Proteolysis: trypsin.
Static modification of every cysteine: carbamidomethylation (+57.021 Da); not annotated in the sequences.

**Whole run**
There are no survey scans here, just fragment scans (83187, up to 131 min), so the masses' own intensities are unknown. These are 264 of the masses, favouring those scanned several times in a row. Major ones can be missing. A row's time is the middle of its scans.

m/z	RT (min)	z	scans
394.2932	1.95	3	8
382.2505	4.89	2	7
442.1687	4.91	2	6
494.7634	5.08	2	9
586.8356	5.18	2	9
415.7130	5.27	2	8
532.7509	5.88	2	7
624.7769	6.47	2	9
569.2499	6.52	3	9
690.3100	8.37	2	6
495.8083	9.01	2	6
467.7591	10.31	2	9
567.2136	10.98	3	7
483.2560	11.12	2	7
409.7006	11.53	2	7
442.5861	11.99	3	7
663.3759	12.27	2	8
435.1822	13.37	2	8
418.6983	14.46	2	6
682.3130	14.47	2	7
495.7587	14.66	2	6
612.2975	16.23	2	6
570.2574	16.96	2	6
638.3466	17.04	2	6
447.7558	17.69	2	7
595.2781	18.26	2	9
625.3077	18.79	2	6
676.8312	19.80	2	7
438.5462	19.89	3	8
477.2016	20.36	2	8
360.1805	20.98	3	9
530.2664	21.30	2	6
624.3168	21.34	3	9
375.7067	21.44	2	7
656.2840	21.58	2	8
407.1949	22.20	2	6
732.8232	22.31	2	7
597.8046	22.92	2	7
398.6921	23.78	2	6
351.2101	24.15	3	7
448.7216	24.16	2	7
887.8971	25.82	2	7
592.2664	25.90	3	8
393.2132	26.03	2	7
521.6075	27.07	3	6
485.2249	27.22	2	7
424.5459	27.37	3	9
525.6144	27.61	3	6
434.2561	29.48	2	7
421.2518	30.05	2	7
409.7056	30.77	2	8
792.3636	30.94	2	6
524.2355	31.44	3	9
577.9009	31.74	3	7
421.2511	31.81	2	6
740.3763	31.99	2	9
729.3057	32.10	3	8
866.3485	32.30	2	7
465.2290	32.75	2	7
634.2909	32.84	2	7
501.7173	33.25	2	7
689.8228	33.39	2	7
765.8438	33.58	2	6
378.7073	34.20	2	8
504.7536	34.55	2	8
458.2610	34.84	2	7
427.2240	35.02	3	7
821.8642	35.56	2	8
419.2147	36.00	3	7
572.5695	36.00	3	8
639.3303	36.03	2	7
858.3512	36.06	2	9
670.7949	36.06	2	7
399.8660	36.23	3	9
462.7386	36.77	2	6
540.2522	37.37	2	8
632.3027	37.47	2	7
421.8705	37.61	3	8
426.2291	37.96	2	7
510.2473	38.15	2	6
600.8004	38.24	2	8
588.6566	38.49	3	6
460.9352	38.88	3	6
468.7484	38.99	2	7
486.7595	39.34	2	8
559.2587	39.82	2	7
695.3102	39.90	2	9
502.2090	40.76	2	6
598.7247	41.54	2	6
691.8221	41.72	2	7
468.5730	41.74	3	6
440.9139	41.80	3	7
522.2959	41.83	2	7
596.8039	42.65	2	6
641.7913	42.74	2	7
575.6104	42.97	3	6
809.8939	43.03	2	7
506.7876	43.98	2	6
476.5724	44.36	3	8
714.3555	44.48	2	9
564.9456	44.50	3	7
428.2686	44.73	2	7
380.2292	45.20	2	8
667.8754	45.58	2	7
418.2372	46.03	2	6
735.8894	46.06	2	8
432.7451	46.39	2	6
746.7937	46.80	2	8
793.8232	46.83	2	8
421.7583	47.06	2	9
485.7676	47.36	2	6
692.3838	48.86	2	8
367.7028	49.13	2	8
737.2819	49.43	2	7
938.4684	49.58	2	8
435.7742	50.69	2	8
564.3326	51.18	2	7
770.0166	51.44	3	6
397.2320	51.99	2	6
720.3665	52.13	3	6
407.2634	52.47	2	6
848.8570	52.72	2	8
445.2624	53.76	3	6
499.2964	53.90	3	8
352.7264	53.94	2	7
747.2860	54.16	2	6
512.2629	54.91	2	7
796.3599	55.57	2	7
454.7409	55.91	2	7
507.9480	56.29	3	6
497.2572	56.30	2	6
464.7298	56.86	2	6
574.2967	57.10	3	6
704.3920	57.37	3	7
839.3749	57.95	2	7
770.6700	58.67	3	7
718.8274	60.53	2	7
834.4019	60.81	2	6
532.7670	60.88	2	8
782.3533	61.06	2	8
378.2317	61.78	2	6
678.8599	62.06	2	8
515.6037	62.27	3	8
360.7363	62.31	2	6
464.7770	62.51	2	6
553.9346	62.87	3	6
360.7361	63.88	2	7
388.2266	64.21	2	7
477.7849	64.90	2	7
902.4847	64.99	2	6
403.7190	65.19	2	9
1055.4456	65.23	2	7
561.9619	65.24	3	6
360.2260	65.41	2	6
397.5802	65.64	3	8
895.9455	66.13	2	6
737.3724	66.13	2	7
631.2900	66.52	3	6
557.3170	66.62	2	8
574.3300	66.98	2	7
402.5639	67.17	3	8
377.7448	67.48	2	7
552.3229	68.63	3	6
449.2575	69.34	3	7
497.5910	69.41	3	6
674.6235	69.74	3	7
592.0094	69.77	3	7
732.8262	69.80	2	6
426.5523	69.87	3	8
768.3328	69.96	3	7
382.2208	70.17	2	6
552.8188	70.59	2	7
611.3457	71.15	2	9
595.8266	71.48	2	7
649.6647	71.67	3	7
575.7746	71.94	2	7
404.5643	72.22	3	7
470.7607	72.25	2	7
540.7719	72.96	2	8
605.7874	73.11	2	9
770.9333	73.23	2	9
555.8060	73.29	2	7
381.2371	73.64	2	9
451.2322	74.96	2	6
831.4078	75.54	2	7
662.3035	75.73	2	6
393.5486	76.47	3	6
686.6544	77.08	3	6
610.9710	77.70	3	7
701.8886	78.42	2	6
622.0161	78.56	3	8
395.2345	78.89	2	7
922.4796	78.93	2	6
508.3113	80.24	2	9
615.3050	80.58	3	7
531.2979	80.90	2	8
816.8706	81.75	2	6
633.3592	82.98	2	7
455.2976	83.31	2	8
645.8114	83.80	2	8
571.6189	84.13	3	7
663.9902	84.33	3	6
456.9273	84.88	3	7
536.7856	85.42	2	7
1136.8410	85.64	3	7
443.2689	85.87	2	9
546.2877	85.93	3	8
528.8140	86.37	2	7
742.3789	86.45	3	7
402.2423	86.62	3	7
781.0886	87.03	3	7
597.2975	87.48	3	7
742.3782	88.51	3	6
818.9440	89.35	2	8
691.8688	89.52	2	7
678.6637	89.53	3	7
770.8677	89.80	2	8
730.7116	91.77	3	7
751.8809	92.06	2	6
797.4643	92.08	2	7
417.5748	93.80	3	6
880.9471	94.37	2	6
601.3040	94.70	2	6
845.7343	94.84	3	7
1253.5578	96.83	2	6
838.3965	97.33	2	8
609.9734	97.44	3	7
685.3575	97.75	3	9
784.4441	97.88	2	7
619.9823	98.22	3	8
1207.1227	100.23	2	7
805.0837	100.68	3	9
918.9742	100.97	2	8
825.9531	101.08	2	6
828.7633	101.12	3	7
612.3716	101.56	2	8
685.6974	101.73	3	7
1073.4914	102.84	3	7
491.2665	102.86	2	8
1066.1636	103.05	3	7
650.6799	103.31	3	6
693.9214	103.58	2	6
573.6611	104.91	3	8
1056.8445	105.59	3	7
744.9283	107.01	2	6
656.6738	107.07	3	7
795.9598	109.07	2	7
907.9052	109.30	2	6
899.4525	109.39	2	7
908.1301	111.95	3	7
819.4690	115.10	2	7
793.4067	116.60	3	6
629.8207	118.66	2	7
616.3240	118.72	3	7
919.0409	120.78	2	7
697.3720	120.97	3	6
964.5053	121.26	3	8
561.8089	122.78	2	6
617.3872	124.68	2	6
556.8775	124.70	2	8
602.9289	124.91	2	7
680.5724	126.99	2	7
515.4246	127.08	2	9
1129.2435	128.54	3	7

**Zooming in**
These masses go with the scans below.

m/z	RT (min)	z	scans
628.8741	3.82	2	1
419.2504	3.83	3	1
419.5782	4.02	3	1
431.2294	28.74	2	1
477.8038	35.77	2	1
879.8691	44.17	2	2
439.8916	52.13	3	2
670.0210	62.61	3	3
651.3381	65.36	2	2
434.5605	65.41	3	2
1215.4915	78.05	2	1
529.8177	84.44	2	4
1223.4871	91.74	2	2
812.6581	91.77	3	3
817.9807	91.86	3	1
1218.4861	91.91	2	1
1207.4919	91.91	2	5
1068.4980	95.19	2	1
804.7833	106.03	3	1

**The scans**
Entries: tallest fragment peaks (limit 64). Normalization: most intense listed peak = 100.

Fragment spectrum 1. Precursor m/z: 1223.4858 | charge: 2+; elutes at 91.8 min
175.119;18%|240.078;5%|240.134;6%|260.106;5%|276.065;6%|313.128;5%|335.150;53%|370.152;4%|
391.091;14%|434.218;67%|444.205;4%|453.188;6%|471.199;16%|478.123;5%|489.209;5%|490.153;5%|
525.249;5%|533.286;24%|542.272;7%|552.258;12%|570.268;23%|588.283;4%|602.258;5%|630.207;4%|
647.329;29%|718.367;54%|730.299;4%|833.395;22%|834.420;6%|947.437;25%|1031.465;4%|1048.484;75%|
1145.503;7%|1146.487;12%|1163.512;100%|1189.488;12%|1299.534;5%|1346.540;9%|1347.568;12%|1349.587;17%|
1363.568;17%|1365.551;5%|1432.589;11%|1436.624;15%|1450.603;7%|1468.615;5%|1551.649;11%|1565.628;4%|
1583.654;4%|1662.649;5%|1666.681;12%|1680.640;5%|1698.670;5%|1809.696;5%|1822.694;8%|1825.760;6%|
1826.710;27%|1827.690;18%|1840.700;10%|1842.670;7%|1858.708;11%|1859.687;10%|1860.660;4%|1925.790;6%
Rank 1: unassigned

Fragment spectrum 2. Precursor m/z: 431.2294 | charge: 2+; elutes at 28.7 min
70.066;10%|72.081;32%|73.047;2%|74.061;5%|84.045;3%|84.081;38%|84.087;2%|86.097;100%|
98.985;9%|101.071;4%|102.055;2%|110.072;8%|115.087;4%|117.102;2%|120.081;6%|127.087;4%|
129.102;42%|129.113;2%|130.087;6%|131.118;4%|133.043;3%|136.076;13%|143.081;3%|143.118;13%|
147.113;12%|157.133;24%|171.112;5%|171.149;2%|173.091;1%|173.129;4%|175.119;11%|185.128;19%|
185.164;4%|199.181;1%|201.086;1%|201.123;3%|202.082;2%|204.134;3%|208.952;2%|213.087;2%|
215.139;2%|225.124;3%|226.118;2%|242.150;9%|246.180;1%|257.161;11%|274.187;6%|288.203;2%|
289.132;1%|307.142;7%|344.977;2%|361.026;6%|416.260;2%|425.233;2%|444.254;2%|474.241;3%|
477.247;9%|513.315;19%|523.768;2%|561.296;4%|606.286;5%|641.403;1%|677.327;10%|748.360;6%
Rank 1: IAAEGLCK
Match probability: 99%
Fragment assignments:
84.045 → imm. E-H2O
84.081 → imm. K-NH3
86.097 → imm. L/I
102.055 → imm. E
129.102 → y1-H2O
130.087 → y1-NH3
133.043 → imm. C(cam)
147.113 → y1
157.133 → a2
185.128 → b2
289.132 → y2-H2O
307.142 → y2
477.247 → y4
606.286 → y5
677.327 → y6
748.360 → y7

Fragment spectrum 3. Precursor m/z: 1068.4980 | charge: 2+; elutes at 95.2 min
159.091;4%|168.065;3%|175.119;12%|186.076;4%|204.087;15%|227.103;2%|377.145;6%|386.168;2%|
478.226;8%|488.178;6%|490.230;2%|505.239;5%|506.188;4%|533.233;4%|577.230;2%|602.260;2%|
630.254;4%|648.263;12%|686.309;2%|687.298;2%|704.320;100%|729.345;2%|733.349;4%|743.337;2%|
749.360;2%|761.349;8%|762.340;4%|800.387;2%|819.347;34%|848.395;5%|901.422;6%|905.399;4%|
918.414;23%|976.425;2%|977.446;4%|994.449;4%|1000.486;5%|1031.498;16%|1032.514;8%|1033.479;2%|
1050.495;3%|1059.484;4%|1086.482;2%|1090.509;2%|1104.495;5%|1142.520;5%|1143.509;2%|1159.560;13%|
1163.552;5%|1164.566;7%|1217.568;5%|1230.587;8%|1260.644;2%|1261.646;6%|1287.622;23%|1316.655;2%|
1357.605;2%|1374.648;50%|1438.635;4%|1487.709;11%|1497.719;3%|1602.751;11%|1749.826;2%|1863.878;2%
Rank 1: unidentified

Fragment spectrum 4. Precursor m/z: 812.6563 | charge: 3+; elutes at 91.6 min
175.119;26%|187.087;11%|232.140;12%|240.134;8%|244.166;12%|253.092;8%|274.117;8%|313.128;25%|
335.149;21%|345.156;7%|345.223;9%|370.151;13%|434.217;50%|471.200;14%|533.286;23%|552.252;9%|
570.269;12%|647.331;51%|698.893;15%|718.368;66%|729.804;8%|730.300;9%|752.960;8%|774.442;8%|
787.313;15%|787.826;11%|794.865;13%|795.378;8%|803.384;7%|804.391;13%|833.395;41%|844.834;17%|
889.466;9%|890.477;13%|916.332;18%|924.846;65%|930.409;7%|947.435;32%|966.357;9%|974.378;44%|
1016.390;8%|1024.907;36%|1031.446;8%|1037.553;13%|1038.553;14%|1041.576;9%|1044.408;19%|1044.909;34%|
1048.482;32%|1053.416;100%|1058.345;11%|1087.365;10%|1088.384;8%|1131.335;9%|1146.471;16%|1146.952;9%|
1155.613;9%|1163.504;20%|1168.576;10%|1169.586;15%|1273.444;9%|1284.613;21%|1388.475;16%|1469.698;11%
Rank 1: GSWGTVCDDSWDTNDANVVCR, carrying a sodium ion in place of a proton (+21.982 Da) at an undetermined site
Match probability: 90%
Fragment assignments:
175.119 → y1
274.117 → int SW
313.128 → b3-H2O
335.149 → y2
345.156 → int WGT
370.151 → b4-H2O
434.217 → y3
471.200 → b5-H2O
533.286 → y4
570.269 → b6-H2O
647.331 → y5
718.368 → y6
730.300 → b7-H2O
787.313 → y13++
833.395 → y7
844.834 → y14++
916.332 → y15-NH3++
924.846 → y15++
930.409 → y8-NH3
947.435 → y8
974.378 → y16++
1016.390 → y17-NH3++
1024.907 → y17++
1031.446 → y9-NH3
1044.408 → y18-H2O++
1044.909 → y18-NH3++
1048.482 → y9
1053.416 → y18++
1087.365 → b10
1146.471 → y19++
1163.504 → y10
1273.444 → b11
1388.475 → b12

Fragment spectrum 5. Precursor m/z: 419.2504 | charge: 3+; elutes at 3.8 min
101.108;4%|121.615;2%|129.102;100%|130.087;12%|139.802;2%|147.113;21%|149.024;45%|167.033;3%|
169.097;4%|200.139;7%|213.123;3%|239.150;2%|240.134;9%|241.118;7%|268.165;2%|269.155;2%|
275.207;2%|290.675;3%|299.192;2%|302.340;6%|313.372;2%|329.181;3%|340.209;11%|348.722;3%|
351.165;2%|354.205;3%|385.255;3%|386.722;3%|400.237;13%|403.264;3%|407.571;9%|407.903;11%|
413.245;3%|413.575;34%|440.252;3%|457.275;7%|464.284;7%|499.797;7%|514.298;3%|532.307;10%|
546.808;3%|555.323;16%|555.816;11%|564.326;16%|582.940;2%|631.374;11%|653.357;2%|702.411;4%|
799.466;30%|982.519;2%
Rank 1: KEAKPAVEQKK
Match probability: 99%
Fragment assignments:
101.108 → a1
129.102 → y1-H2O
130.087 → y1-NH3
147.113 → y1
169.097 → int PA
200.139 → int AK
240.134 → b2-H2O
241.118 → b2-NH3
268.165 → int PAV
269.155 → b5-NH3++
275.207 → y2
329.181 → b3
354.205 → b7-NH3++
385.255 → y3-H2O
400.237 → y7++
403.264 → y3
413.245 → p-H2O+++
413.575 → p-NH3+++
440.252 → b4-NH3
457.275 → b4
464.284 → y8++
499.797 → y9++
514.298 → y4-H2O
532.307 → y4
546.808 → b10-NH3++
555.323 → b10++
555.816 → y10-NH3++
564.326 → y10++
631.374 → y5
653.357 → int PAVEQK
702.411 → y6
799.466 → y7

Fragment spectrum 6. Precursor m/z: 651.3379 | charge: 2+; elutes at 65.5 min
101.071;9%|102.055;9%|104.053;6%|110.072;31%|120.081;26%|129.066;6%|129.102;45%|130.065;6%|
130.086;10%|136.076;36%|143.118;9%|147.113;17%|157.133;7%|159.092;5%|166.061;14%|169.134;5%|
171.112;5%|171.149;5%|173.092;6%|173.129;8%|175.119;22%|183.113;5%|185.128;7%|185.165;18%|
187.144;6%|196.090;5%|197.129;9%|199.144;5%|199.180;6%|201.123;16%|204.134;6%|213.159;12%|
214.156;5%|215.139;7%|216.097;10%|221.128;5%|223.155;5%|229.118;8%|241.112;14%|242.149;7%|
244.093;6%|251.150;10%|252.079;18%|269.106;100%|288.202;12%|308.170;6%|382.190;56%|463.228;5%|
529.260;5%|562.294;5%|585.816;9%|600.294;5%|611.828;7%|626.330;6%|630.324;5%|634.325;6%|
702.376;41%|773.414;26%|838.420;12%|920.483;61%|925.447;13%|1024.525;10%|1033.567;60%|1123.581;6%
Rank 1: MHLFAPSTELR
Match probability: 99%
Fragment assignments:
102.055 → imm. E
104.053 → imm. M
110.072 → imm. H
120.081 → imm. F
175.119 → y1
223.155 → int HL-CO
241.112 → a2
251.150 → int HL
269.106 → b2
288.202 → y2
382.190 → b3
529.260 → b4
585.816 → y10++
600.294 → b5
702.376 → y6
773.414 → y7
920.483 → y8
1033.567 → y9

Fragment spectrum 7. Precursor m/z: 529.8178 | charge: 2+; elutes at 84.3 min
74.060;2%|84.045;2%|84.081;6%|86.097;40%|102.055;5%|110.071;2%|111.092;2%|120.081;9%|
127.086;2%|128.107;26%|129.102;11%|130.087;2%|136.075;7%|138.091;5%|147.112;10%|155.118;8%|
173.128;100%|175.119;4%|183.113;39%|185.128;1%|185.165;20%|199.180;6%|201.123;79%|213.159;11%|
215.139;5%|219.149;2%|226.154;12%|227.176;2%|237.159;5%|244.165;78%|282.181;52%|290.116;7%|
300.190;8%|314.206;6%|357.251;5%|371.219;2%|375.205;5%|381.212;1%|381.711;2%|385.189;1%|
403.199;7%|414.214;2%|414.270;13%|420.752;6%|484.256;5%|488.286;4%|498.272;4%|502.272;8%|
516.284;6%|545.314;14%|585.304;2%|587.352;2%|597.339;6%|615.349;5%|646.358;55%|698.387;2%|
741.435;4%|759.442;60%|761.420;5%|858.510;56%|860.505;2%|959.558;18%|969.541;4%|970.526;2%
Rank 1: VTVLTMGLPK
Match probability: 99%
Fragment assignments:
74.060 → imm. T
84.081 → imm. K-NH3
86.097 → imm. L/I
129.102 → y1-H2O
130.087 → y1-NH3
147.112 → y1
173.128 → a2
183.113 → b2-H2O
185.165 → int VL-CO
201.123 → b2
213.159 → int VL
215.139 → int LT
226.154 → y2-H2O
244.165 → y2
282.181 → b3-H2O
290.116 → int TMG
300.190 → b3
314.206 → int TVL
357.251 → y3
371.219 → y7-H2O++
403.199 → int LTMG
414.270 → y4
420.752 → y8-H2O++
545.314 → y5
646.358 → y6
741.435 → y7-H2O
759.442 → y7
858.510 → y8
959.558 → y9

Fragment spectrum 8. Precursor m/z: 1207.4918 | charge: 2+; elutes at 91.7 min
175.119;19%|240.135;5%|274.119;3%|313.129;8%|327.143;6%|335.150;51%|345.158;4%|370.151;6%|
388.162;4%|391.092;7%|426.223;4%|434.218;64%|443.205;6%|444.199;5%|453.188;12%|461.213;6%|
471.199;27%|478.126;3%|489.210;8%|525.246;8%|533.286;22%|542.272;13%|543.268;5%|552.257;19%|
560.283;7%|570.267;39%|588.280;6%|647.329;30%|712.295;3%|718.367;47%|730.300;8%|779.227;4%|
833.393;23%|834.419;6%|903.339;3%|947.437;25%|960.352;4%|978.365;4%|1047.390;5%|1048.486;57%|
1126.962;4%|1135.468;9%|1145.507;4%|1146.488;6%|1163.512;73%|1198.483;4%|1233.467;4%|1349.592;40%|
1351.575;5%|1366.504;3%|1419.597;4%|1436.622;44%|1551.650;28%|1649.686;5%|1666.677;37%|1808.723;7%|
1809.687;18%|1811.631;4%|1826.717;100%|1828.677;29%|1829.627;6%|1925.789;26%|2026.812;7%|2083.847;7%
Relative to scan 4, the neutral mass is about 21.98 Da lighter. Recurring here: that scan's y3, y4, y5, y6, y7, y8, y9 and y10. Shifted by that mass, divided by the ion's charge: scan 4's b12 to 1366.504, y19++ to 1135.468.
Rank 1: GSWGTVCDDSWDTNDANVVCR
Match probability: 99%
Fragment assignments:
175.119 → y1
274.119 → int SW
313.129 → b3-H2O
327.143 → int WGT-H2O
335.150 → y2
345.158 → int WGT
370.151 → b4-H2O
388.162 → b4
391.092 → int CDD
434.218 → y3
461.213 → a5
471.199 → b5-H2O
478.126 → int CDDS
489.210 → b5
533.286 → y4
560.283 → a6
570.267 → b6-H2O
588.280 → b6
647.329 → y5
718.367 → y6
730.300 → b7-H2O
833.393 → y7
947.437 → y8
960.352 → b9-H2O
978.365 → b9
1047.390 → b10-H2O
1048.486 → y9
1126.962 → y19-NH3++
1135.468 → y19++
1145.507 → y10-H2O
1146.488 → y10-NH3
1163.512 → y10
1198.483 → p-H2O++
1233.467 → b11-H2O
1349.592 → y11
1366.504 → b12
1419.597 → y12-NH3
1436.622 → y12
1551.650 → y13
1666.677 → y14
1809.687 → y15-NH3
1826.717 → y15
1925.789 → y16
2026.812 → y17
2083.847 → y18

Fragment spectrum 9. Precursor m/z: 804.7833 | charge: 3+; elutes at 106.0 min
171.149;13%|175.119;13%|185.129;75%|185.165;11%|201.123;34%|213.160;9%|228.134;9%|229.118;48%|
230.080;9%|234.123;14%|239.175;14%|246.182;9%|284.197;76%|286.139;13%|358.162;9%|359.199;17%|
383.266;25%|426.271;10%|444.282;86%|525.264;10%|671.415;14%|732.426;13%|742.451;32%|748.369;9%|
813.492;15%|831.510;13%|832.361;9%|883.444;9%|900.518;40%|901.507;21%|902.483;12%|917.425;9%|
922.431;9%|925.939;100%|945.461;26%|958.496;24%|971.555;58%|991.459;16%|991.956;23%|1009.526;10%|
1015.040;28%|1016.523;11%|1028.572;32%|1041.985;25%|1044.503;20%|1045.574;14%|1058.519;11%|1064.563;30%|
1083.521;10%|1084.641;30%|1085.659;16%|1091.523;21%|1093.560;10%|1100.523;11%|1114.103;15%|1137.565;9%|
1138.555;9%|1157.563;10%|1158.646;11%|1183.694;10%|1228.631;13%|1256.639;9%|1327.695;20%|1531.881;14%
Rank 1: ALVVLNDMDEKVIASAANIPTVK isolated at M+1
Match probability: 99%
Fragment assignments:
185.129 → b2
185.165 → int LV-CO
201.123 → int TV
213.160 → int LV
228.134 → int LN
230.080 → int ND
246.182 → y2
284.197 → b3
383.266 → b4
426.271 → y4-H2O
444.282 → y4
671.415 → y6
742.451 → y7
813.492 → y8
900.518 → y9
958.496 → y18++
971.555 → y10
1015.040 → y19++
1064.563 → y20++
1083.521 → b10-NH3
1084.641 → y11
1100.523 → b10
1114.103 → y21++
1183.694 → y12
1228.631 → b11
1327.695 → b12

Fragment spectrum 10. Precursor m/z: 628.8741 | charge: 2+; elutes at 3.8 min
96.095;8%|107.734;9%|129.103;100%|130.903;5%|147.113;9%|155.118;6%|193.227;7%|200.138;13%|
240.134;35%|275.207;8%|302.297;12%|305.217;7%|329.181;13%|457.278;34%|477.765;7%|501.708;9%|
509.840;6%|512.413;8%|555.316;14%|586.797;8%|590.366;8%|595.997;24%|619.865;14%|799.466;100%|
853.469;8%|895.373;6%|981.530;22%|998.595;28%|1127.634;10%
Rank 1: KEAKPAVEQKK isolated at M+1
Match probability: 99%
Fragment assignments:
129.103 → y1-H2O
147.113 → y1
200.138 → int AK
240.134 → b2-H2O
275.207 → y2
329.181 → b3
457.278 → b4
555.316 → b10++
619.865 → p-NH3++
799.466 → y7
853.469 → b8
981.530 → b9
998.595 → y9
1127.634 → y10

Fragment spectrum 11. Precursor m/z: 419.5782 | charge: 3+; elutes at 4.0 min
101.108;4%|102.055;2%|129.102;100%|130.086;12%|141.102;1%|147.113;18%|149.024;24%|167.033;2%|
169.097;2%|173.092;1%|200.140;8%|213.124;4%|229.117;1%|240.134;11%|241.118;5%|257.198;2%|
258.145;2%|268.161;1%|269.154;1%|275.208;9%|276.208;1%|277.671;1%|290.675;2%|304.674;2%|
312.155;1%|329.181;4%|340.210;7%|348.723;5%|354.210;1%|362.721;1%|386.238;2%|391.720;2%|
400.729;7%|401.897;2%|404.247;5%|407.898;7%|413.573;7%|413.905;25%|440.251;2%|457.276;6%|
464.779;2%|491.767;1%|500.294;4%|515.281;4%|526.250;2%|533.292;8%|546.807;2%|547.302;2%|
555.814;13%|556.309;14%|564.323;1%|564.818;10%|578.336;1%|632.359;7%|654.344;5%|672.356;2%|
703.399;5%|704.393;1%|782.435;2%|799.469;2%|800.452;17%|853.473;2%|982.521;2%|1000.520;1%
Compared with scan 5, the neutral mass is about 0.98 Da heavier. Shared peaks include scan 5's b3, b4, y1 and y2. Moved by the same mass, divided by the ion's charge: scan 5's b10++ to 555.814, y3 to 404.247, y4 to 533.292, y5 to 632.359, y6 to 703.399.
Rank 1: KEAKPAVEQ(deam)KK
Match probability: 99%
Fragment assignments:
101.108 → a1
102.055 → imm. E
129.102 → y1-H2O
130.086 → y1-NH3
141.102 → int PA-CO
147.113 → y1
169.097 → int PA
200.140 → int AK
229.117 → int VE
240.134 → b2-H2O
241.118 → b2-NH3
257.198 → y2-H2O
258.145 → b2
269.154 → b5-NH3++
275.208 → y2
277.671 → b5++
304.674 → b6-NH3++
312.155 → b3-NH3
329.181 → b3
354.210 → b7-NH3++
362.721 → b7++
386.238 → y3-H2O
391.720 → y7-H2O++
400.729 → y7++
404.247 → y3
413.573 → p-H2O+++
413.905 → p-NH3+++
440.251 → b4-NH3
457.276 → b4
464.779 → y8++
491.767 → b9++
500.294 → y9++
515.281 → y4-H2O
526.250 → int PAVEQ(deam)
533.292 → y4
546.807 → b10-H2O++
547.302 → b10-NH3++
555.814 → b10++
556.309 → y10-NH3++
564.818 → y10++
632.359 → y5
654.344 → int PAVEQ(deam)K
703.399 → y6
782.435 → y7-H2O
800.452 → y7
853.473 → b8
982.521 → b9

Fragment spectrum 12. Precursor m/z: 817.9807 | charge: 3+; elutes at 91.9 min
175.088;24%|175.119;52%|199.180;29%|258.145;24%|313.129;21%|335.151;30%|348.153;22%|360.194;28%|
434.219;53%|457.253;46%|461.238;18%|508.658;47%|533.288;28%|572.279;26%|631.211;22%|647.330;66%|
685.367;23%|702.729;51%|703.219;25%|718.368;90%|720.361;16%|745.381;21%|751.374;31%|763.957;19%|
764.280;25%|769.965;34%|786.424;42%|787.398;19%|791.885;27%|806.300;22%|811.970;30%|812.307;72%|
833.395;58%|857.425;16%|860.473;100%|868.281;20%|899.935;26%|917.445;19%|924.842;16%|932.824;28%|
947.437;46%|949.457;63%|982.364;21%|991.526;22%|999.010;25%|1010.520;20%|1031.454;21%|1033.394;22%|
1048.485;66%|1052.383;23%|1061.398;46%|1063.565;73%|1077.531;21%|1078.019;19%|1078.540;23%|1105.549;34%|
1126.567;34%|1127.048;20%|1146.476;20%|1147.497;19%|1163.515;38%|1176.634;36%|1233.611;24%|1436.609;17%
Compared with scan 8, the neutral mass is about 37.95 Da heavier. The peaks in common include scan 8's y3, y4, y5, y6, y7, y8, y9 and y10.
Rank 1: GSWGTVCDDSWDTNDANVVCR and a calcium ion in place of two protons (+37.947 Da), position not fixed by the fragments
Match probability: 90%
Fragment assignments:
175.119 → y1
258.145 → int GTV
313.129 → b3-H2O
335.151 → y2
434.219 → y3
533.288 → y4
647.330 → y5
718.368 → y6
769.965 → y19+++
811.970 → p-H2O+++
812.307 → p-NH3+++
833.395 → y7
932.824 → y15++
947.437 → y8
982.364 → y16++
1031.454 → y9-NH3
1048.485 → y9
1061.398 → y18++
1146.476 → y10-NH3
1163.515 → y10

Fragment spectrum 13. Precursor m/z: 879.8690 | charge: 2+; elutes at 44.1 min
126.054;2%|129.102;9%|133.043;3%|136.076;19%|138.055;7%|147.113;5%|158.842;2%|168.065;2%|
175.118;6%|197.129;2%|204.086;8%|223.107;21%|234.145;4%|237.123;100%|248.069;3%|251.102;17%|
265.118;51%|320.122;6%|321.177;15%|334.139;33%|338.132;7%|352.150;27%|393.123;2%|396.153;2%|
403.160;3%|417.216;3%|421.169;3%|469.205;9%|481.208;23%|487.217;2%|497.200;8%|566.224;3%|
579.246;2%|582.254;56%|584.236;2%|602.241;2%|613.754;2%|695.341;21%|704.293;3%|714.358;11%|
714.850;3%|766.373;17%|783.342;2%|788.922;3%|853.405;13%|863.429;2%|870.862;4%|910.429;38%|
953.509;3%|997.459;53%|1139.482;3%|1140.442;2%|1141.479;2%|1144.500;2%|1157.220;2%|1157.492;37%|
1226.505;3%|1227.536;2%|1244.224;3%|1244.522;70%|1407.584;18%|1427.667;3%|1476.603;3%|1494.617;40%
Rank 1: TYSYSCSGSAITCSSK
Match probability: 99%
Fragment assignments:
129.102 → y1-H2O
133.043 → imm. C(cam)
136.076 → imm. Y
147.113 → y1
223.107 → int YS-CO
234.145 → y2
237.123 → a2
248.069 → int SC
251.102 → int YS
265.118 → b2
320.122 → int SYS-H2O
321.177 → y3
334.139 → b3-H2O
338.132 → int SYS
352.150 → b3
481.208 → y4
497.200 → b4-H2O
579.246 → y11++
582.254 → y5
584.236 → b5-H2O
602.241 → b5
613.754 → y12-H2O++
695.341 → y6
704.293 → y13++
766.373 → y7
853.405 → y8
870.862 → p-H2O++
910.429 → y9
997.459 → y10
1139.482 → y11-H2O
1157.492 → y11
1226.505 → y12-H2O
1244.522 → y12
1407.584 → y13
1476.603 → y14-H2O
1494.617 → y14

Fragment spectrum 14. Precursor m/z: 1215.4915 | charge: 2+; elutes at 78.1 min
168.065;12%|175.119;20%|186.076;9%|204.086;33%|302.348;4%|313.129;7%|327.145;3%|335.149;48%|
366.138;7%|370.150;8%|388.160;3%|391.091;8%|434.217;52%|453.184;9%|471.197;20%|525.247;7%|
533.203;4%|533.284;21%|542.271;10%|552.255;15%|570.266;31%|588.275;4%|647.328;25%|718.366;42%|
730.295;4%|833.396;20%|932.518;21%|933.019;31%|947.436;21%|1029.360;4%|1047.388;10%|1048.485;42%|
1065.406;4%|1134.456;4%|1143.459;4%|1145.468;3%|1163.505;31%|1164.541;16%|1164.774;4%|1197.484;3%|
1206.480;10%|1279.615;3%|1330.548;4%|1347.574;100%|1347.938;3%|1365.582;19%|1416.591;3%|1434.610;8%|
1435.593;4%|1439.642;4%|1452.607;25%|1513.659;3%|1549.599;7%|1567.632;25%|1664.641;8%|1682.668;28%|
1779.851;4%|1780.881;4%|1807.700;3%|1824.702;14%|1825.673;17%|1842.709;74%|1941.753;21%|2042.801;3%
Compared with scan 8, the neutral mass is about 16.00 Da heavier. The peaks in common include that scan's y3, y4, y5, y6, y7, y8, y9 and y10. Shifted by that mass: that scan's y11 to 1365.582, y12 to 1452.607, y13 to 1567.632, y14 to 1682.668, y15 to 1842.709.
Rank 1: GSWGTVCDDSW(ox)DTNDANVVCR
Match probability: 90%
Fragment assignments:
175.119 → y1
313.129 → b3-H2O
335.149 → y2
370.150 → b4-H2O
388.160 → b4
391.091 → int CDD
434.217 → y3
471.197 → b5-H2O
533.284 → y4
570.266 → b6-H2O
588.275 → b6
647.328 → y5
718.366 → y6
730.295 → b7-H2O
833.396 → y7
947.436 → y8
1047.388 → b10-H2O
1048.485 → y9
1065.406 → b10
1134.456 → y19-H2O++
1143.459 → y19++
1163.505 → y10
1206.480 → p-H2O++
1347.574 → y11-H2O
1365.582 → y11
1434.610 → y12-H2O
1435.593 → y12-NH3
1452.607 → y12
1567.632 → y13
1664.641 → y14-H2O
1682.668 → y14
1824.702 → y15-H2O
1825.673 → y15-NH3
1842.709 → y15
1941.753 → y16
2042.801 → y17

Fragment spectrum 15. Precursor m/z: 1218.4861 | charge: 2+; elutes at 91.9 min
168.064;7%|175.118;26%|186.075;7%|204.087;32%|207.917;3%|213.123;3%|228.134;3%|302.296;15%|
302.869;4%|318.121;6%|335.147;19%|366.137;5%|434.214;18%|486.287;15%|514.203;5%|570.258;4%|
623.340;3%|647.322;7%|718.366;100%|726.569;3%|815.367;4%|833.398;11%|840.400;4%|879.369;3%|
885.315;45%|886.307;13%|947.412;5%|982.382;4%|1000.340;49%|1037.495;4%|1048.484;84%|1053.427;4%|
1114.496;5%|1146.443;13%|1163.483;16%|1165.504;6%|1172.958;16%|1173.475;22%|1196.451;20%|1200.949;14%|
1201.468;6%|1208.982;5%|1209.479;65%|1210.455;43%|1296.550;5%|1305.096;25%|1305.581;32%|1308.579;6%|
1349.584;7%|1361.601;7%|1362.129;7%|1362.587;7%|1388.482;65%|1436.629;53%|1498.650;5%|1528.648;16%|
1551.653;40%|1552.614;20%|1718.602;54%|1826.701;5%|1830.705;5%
The same neutral mass as scan 4, at another charge and at about the same time. A modification may sit on another residue here, which would move the fragments between the two sites. Shared peaks include scan 4's y1, y2, y3, y5, y6, y7, y9 and y18++.
Rank 1: GSWGTVCDDSWDTNDANVVCR, carrying a sodium ion in place of a proton (+21.982 Da) at an undetermined site
Match probability: 90%
Fragment assignments:
175.118 → y1
318.121 → y2-NH3
335.147 → y2
434.214 → y3
570.258 → b6-H2O
647.322 → y5
718.366 → y6
815.367 → y7-H2O
833.398 → y7
885.315 → b8
1000.340 → b9
1048.484 → y9
1053.427 → y18++
1146.443 → y19++
1209.479 → p-H2O++
1349.584 → y11
1388.482 → b12
1436.629 → y12
1551.653 → y13
1718.602 → b15
1830.705 → y15-H2O

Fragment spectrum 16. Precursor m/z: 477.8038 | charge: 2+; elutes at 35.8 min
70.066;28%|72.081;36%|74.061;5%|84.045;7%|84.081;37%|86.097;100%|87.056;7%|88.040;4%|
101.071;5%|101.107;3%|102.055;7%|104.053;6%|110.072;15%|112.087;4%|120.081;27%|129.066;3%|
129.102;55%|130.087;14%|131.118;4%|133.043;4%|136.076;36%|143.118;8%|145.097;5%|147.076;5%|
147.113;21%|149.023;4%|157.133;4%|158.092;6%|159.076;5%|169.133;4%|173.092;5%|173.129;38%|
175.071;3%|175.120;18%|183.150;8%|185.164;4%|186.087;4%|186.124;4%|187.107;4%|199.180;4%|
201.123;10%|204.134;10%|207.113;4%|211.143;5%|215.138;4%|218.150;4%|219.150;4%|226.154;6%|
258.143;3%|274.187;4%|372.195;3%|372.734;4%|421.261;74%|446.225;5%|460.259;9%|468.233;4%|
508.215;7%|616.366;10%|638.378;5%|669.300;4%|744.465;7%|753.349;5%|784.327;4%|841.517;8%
Rank 1: IPKN(deam)ALLGK
Match probability: 95%
Fragment assignments:
70.066 → imm. P
84.081 → imm. K-NH3
86.097 → imm. L/I
101.107 → imm. K
129.102 → y1-H2O
130.087 → y1-NH3
147.113 → y1
183.150 → a2
186.124 → y2-H2O
187.107 → y2-NH3
204.134 → y2
211.143 → b2
372.734 → y7++
421.261 → y8++
616.366 → y6
744.465 → y7
841.517 → y8

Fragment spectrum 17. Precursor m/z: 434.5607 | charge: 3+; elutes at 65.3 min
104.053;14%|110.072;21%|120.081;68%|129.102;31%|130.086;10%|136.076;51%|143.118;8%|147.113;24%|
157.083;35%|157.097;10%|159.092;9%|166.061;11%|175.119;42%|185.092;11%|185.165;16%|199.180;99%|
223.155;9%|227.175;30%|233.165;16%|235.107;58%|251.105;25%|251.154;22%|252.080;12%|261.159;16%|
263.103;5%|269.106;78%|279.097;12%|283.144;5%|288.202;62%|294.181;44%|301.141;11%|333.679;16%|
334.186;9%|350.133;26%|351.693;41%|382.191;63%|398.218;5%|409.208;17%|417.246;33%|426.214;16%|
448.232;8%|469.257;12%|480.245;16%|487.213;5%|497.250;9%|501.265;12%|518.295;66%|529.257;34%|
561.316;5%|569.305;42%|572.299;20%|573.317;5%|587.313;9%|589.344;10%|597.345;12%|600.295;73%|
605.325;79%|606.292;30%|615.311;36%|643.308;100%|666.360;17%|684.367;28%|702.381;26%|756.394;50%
The same neutral mass as scan 6, at another charge and at about the same time. The peaks in common include scan 6's b2, b3, b4, b5, y1, y2 and y6.
Rank 1: MHLFAPSTELR
Match probability: 99%
Fragment assignments:
104.053 → imm. M
110.072 → imm. H
120.081 → imm. F
157.097 → int PS-CO
175.119 → y1
185.092 → int PS
233.165 → int LF-CO
261.159 → int LF
269.106 → b2
288.202 → y2
351.693 → y6++
382.191 → b3
398.218 → int HLF
417.246 → y3
469.257 → int HLFA
501.265 → y4-NH3
518.295 → y4
529.257 → b4
572.299 → a5
587.313 → y5-H2O
600.295 → b5
605.325 → y5
684.367 → y6-H2O
702.381 → y6
756.394 → y7-NH3

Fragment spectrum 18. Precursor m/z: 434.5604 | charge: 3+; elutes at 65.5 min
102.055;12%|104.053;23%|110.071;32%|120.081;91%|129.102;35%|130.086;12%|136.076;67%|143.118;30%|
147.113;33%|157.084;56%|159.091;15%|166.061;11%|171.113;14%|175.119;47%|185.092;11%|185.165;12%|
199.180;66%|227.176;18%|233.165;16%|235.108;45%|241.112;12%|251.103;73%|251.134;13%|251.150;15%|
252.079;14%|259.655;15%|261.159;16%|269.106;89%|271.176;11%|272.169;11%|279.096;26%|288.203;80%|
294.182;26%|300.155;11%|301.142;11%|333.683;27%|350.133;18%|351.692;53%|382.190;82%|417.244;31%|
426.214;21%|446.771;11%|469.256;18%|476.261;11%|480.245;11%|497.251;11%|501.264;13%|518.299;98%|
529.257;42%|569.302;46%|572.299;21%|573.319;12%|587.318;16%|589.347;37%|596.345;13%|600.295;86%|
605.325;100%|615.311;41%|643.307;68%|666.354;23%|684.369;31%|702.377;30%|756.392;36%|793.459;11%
Same precursor as scan 17 and at about the same time. The peaks in common include scan 17's b4, b5, y1, y2, y3, y5, y6 and y6++.
Rank 1: MHLFAPSTELR
Match probability: 99%
Fragment assignments:
102.055 → imm. E
104.053 → imm. M
110.071 → imm. H
120.081 → imm. F
175.119 → y1
185.092 → int PS
233.165 → int LF-CO
241.112 → a2
251.134 → y4-NH3++
251.150 → int HL
261.159 → int LF
269.106 → b2
271.176 → y2-NH3
288.203 → y2
351.692 → y6++
382.190 → b3
417.244 → y3
469.256 → int HLFA
501.264 → y4-NH3
529.257 → b4
572.299 → a5
587.318 → y5-H2O
600.295 → b5
605.325 → y5
684.369 → y6-H2O
702.377 → y6
756.392 → y7-NH3

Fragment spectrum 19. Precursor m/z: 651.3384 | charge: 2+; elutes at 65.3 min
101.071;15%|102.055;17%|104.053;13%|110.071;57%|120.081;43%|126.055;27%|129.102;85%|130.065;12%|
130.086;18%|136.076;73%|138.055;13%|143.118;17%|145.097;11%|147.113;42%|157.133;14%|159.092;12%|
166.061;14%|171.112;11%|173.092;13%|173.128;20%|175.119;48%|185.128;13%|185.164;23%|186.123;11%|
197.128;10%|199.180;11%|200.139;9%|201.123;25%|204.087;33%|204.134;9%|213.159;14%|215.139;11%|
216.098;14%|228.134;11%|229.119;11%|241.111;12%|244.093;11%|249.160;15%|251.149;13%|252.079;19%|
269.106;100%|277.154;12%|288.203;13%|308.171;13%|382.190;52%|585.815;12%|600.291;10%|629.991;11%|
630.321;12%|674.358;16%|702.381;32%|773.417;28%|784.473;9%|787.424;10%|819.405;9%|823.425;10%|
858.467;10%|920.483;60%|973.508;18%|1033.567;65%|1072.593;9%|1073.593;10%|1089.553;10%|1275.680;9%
Same precursor as scan 6 and at about the same time. The peaks in common include that scan's b5, y1, y2, y6, y7, y8, y9 and y10++.
Rank 1: MHLFAPSTELR
Match probability: 99%
Fragment assignments:
102.055 → imm. E
104.053 → imm. M
110.071 → imm. H
120.081 → imm. F
175.119 → y1
241.111 → a2
269.106 → b2
288.203 → y2
382.190 → b3
585.815 → y10++
600.291 → b5
702.381 → y6
773.417 → y7
920.483 → y8
1033.567 → y9

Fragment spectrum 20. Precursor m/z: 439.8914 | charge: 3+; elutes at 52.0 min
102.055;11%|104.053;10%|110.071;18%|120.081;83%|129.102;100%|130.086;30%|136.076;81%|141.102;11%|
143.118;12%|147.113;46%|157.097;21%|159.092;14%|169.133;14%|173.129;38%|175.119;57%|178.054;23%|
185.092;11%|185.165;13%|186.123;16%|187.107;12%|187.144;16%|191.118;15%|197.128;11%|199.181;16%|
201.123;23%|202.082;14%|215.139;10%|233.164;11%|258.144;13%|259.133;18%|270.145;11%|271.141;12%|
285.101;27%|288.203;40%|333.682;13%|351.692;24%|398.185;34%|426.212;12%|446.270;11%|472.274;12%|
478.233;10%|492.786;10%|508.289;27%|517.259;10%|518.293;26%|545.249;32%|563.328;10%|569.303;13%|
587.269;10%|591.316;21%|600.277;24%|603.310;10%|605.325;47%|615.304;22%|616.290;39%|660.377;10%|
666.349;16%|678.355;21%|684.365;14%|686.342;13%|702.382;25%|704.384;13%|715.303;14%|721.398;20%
Compared with scan 19, the neutral mass is about 15.99 Da heavier. Shared peaks include scan 19's y1, y2 and y6. Moved by the same mass: scan 19's b2 to 285.101, b3 to 398.185, b5 to 616.290.
Rank 1: M(ox)HLFAPSTELR
Match probability: 99%
Fragment assignments:
102.055 → imm. E
104.053 → imm. M
110.071 → imm. H
120.081 → imm. F
175.119 → y1
285.101 → b2
288.203 → y2
351.692 → y6++
398.185 → b3
517.259 → a4
518.293 → y4
545.249 → b4
605.325 → y5
616.290 → b5
684.365 → y6-H2O
702.382 → y6

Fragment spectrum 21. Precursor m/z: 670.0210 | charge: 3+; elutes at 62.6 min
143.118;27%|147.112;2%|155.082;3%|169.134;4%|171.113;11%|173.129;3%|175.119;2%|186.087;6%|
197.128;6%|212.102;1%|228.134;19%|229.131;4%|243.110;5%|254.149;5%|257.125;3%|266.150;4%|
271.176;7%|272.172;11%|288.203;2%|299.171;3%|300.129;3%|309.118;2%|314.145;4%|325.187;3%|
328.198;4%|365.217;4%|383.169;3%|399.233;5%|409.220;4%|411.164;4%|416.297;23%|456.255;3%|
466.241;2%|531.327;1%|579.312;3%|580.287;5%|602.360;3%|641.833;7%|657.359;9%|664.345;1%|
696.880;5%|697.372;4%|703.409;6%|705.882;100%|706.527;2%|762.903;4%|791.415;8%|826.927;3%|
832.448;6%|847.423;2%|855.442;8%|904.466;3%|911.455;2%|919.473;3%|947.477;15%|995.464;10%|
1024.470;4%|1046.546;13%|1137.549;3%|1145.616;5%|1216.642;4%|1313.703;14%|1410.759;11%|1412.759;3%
Rank 1: GIGAGAGNPPAVVDETADIRK
Match probability: 99%
Fragment assignments:
143.118 → a2
147.112 → y1
171.113 → b2
186.087 → int GAG
212.102 → int NP
228.134 → b3
243.110 → int AGN
257.125 → int GAGA
266.150 → int PPA
271.176 → a4
299.171 → b4
300.129 → int GAGN
365.217 → int PPAV
409.220 → b6-H2O
416.297 → y3
456.255 → int ADIR
466.241 → b7-H2O
531.327 → y4
579.312 → int PPAVVD
580.287 → b8-H2O
602.360 → y5
657.359 → y12++
664.345 → p-NH3+++
696.880 → y13-H2O++
697.372 → y13-NH3++
703.409 → y6
705.882 → y13++
762.903 → y14++
791.415 → y15++
826.927 → y16++
832.448 → y7
855.442 → y17++
919.473 → y19++
947.477 → y8
1046.546 → y9
1145.616 → y10
1216.642 → y11
1313.703 → y12
1410.759 → y13

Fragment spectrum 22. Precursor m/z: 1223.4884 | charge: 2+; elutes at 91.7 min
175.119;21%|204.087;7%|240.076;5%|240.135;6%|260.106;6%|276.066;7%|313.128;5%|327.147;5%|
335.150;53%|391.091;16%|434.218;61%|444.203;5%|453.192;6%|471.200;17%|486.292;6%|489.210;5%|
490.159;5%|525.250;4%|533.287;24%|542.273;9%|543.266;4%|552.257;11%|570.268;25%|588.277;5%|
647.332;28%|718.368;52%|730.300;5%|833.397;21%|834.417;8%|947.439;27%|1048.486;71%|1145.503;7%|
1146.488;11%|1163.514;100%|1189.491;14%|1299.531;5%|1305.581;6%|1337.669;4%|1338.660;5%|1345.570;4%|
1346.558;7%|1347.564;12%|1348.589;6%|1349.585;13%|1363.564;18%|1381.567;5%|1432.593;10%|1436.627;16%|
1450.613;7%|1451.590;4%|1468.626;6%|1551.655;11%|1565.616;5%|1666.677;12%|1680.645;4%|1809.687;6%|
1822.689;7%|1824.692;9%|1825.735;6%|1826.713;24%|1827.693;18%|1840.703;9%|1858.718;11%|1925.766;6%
Rank 1: no peptide assigned

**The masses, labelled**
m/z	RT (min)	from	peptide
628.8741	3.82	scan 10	KEAKPAVEQKK isolated at M+1
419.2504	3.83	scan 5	KEAKPAVEQKK
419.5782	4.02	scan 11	KEAKPAVEQ(deam)KK
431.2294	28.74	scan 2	IAAEGLCK
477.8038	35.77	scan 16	IPKN(deam)ALLGK
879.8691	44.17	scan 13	TYSYSCSGSAITCSSK
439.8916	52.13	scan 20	M(ox)HLFAPSTELR
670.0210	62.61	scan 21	GIGAGAGNPPAVVDETADIRK
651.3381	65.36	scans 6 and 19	MHLFAPSTELR
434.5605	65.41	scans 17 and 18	MHLFAPSTELR
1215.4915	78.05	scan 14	GSWGTVCDDSW(ox)DTNDANVVCR
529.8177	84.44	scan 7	VTVLTMGLPK
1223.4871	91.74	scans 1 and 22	unassigned
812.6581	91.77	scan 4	GSWGTVCDDSWDTNDANVVCR, carrying a sodium ion in place of a proton (+21.982 Da) at an undetermined site
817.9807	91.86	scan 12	GSWGTVCDDSWDTNDANVVCR with a calcium ion in place of two protons (+37.947 Da); the site is not settled
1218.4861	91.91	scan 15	GSWGTVCDDSWDTNDANVVCR + a sodium ion in place of a proton (+21.982 Da) (site open)
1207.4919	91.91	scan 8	GSWGTVCDDSWDTNDANVVCR
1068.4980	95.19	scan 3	unassigned
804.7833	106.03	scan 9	ALVVLNDMDEKVIASAANIPTVK isolated at M+1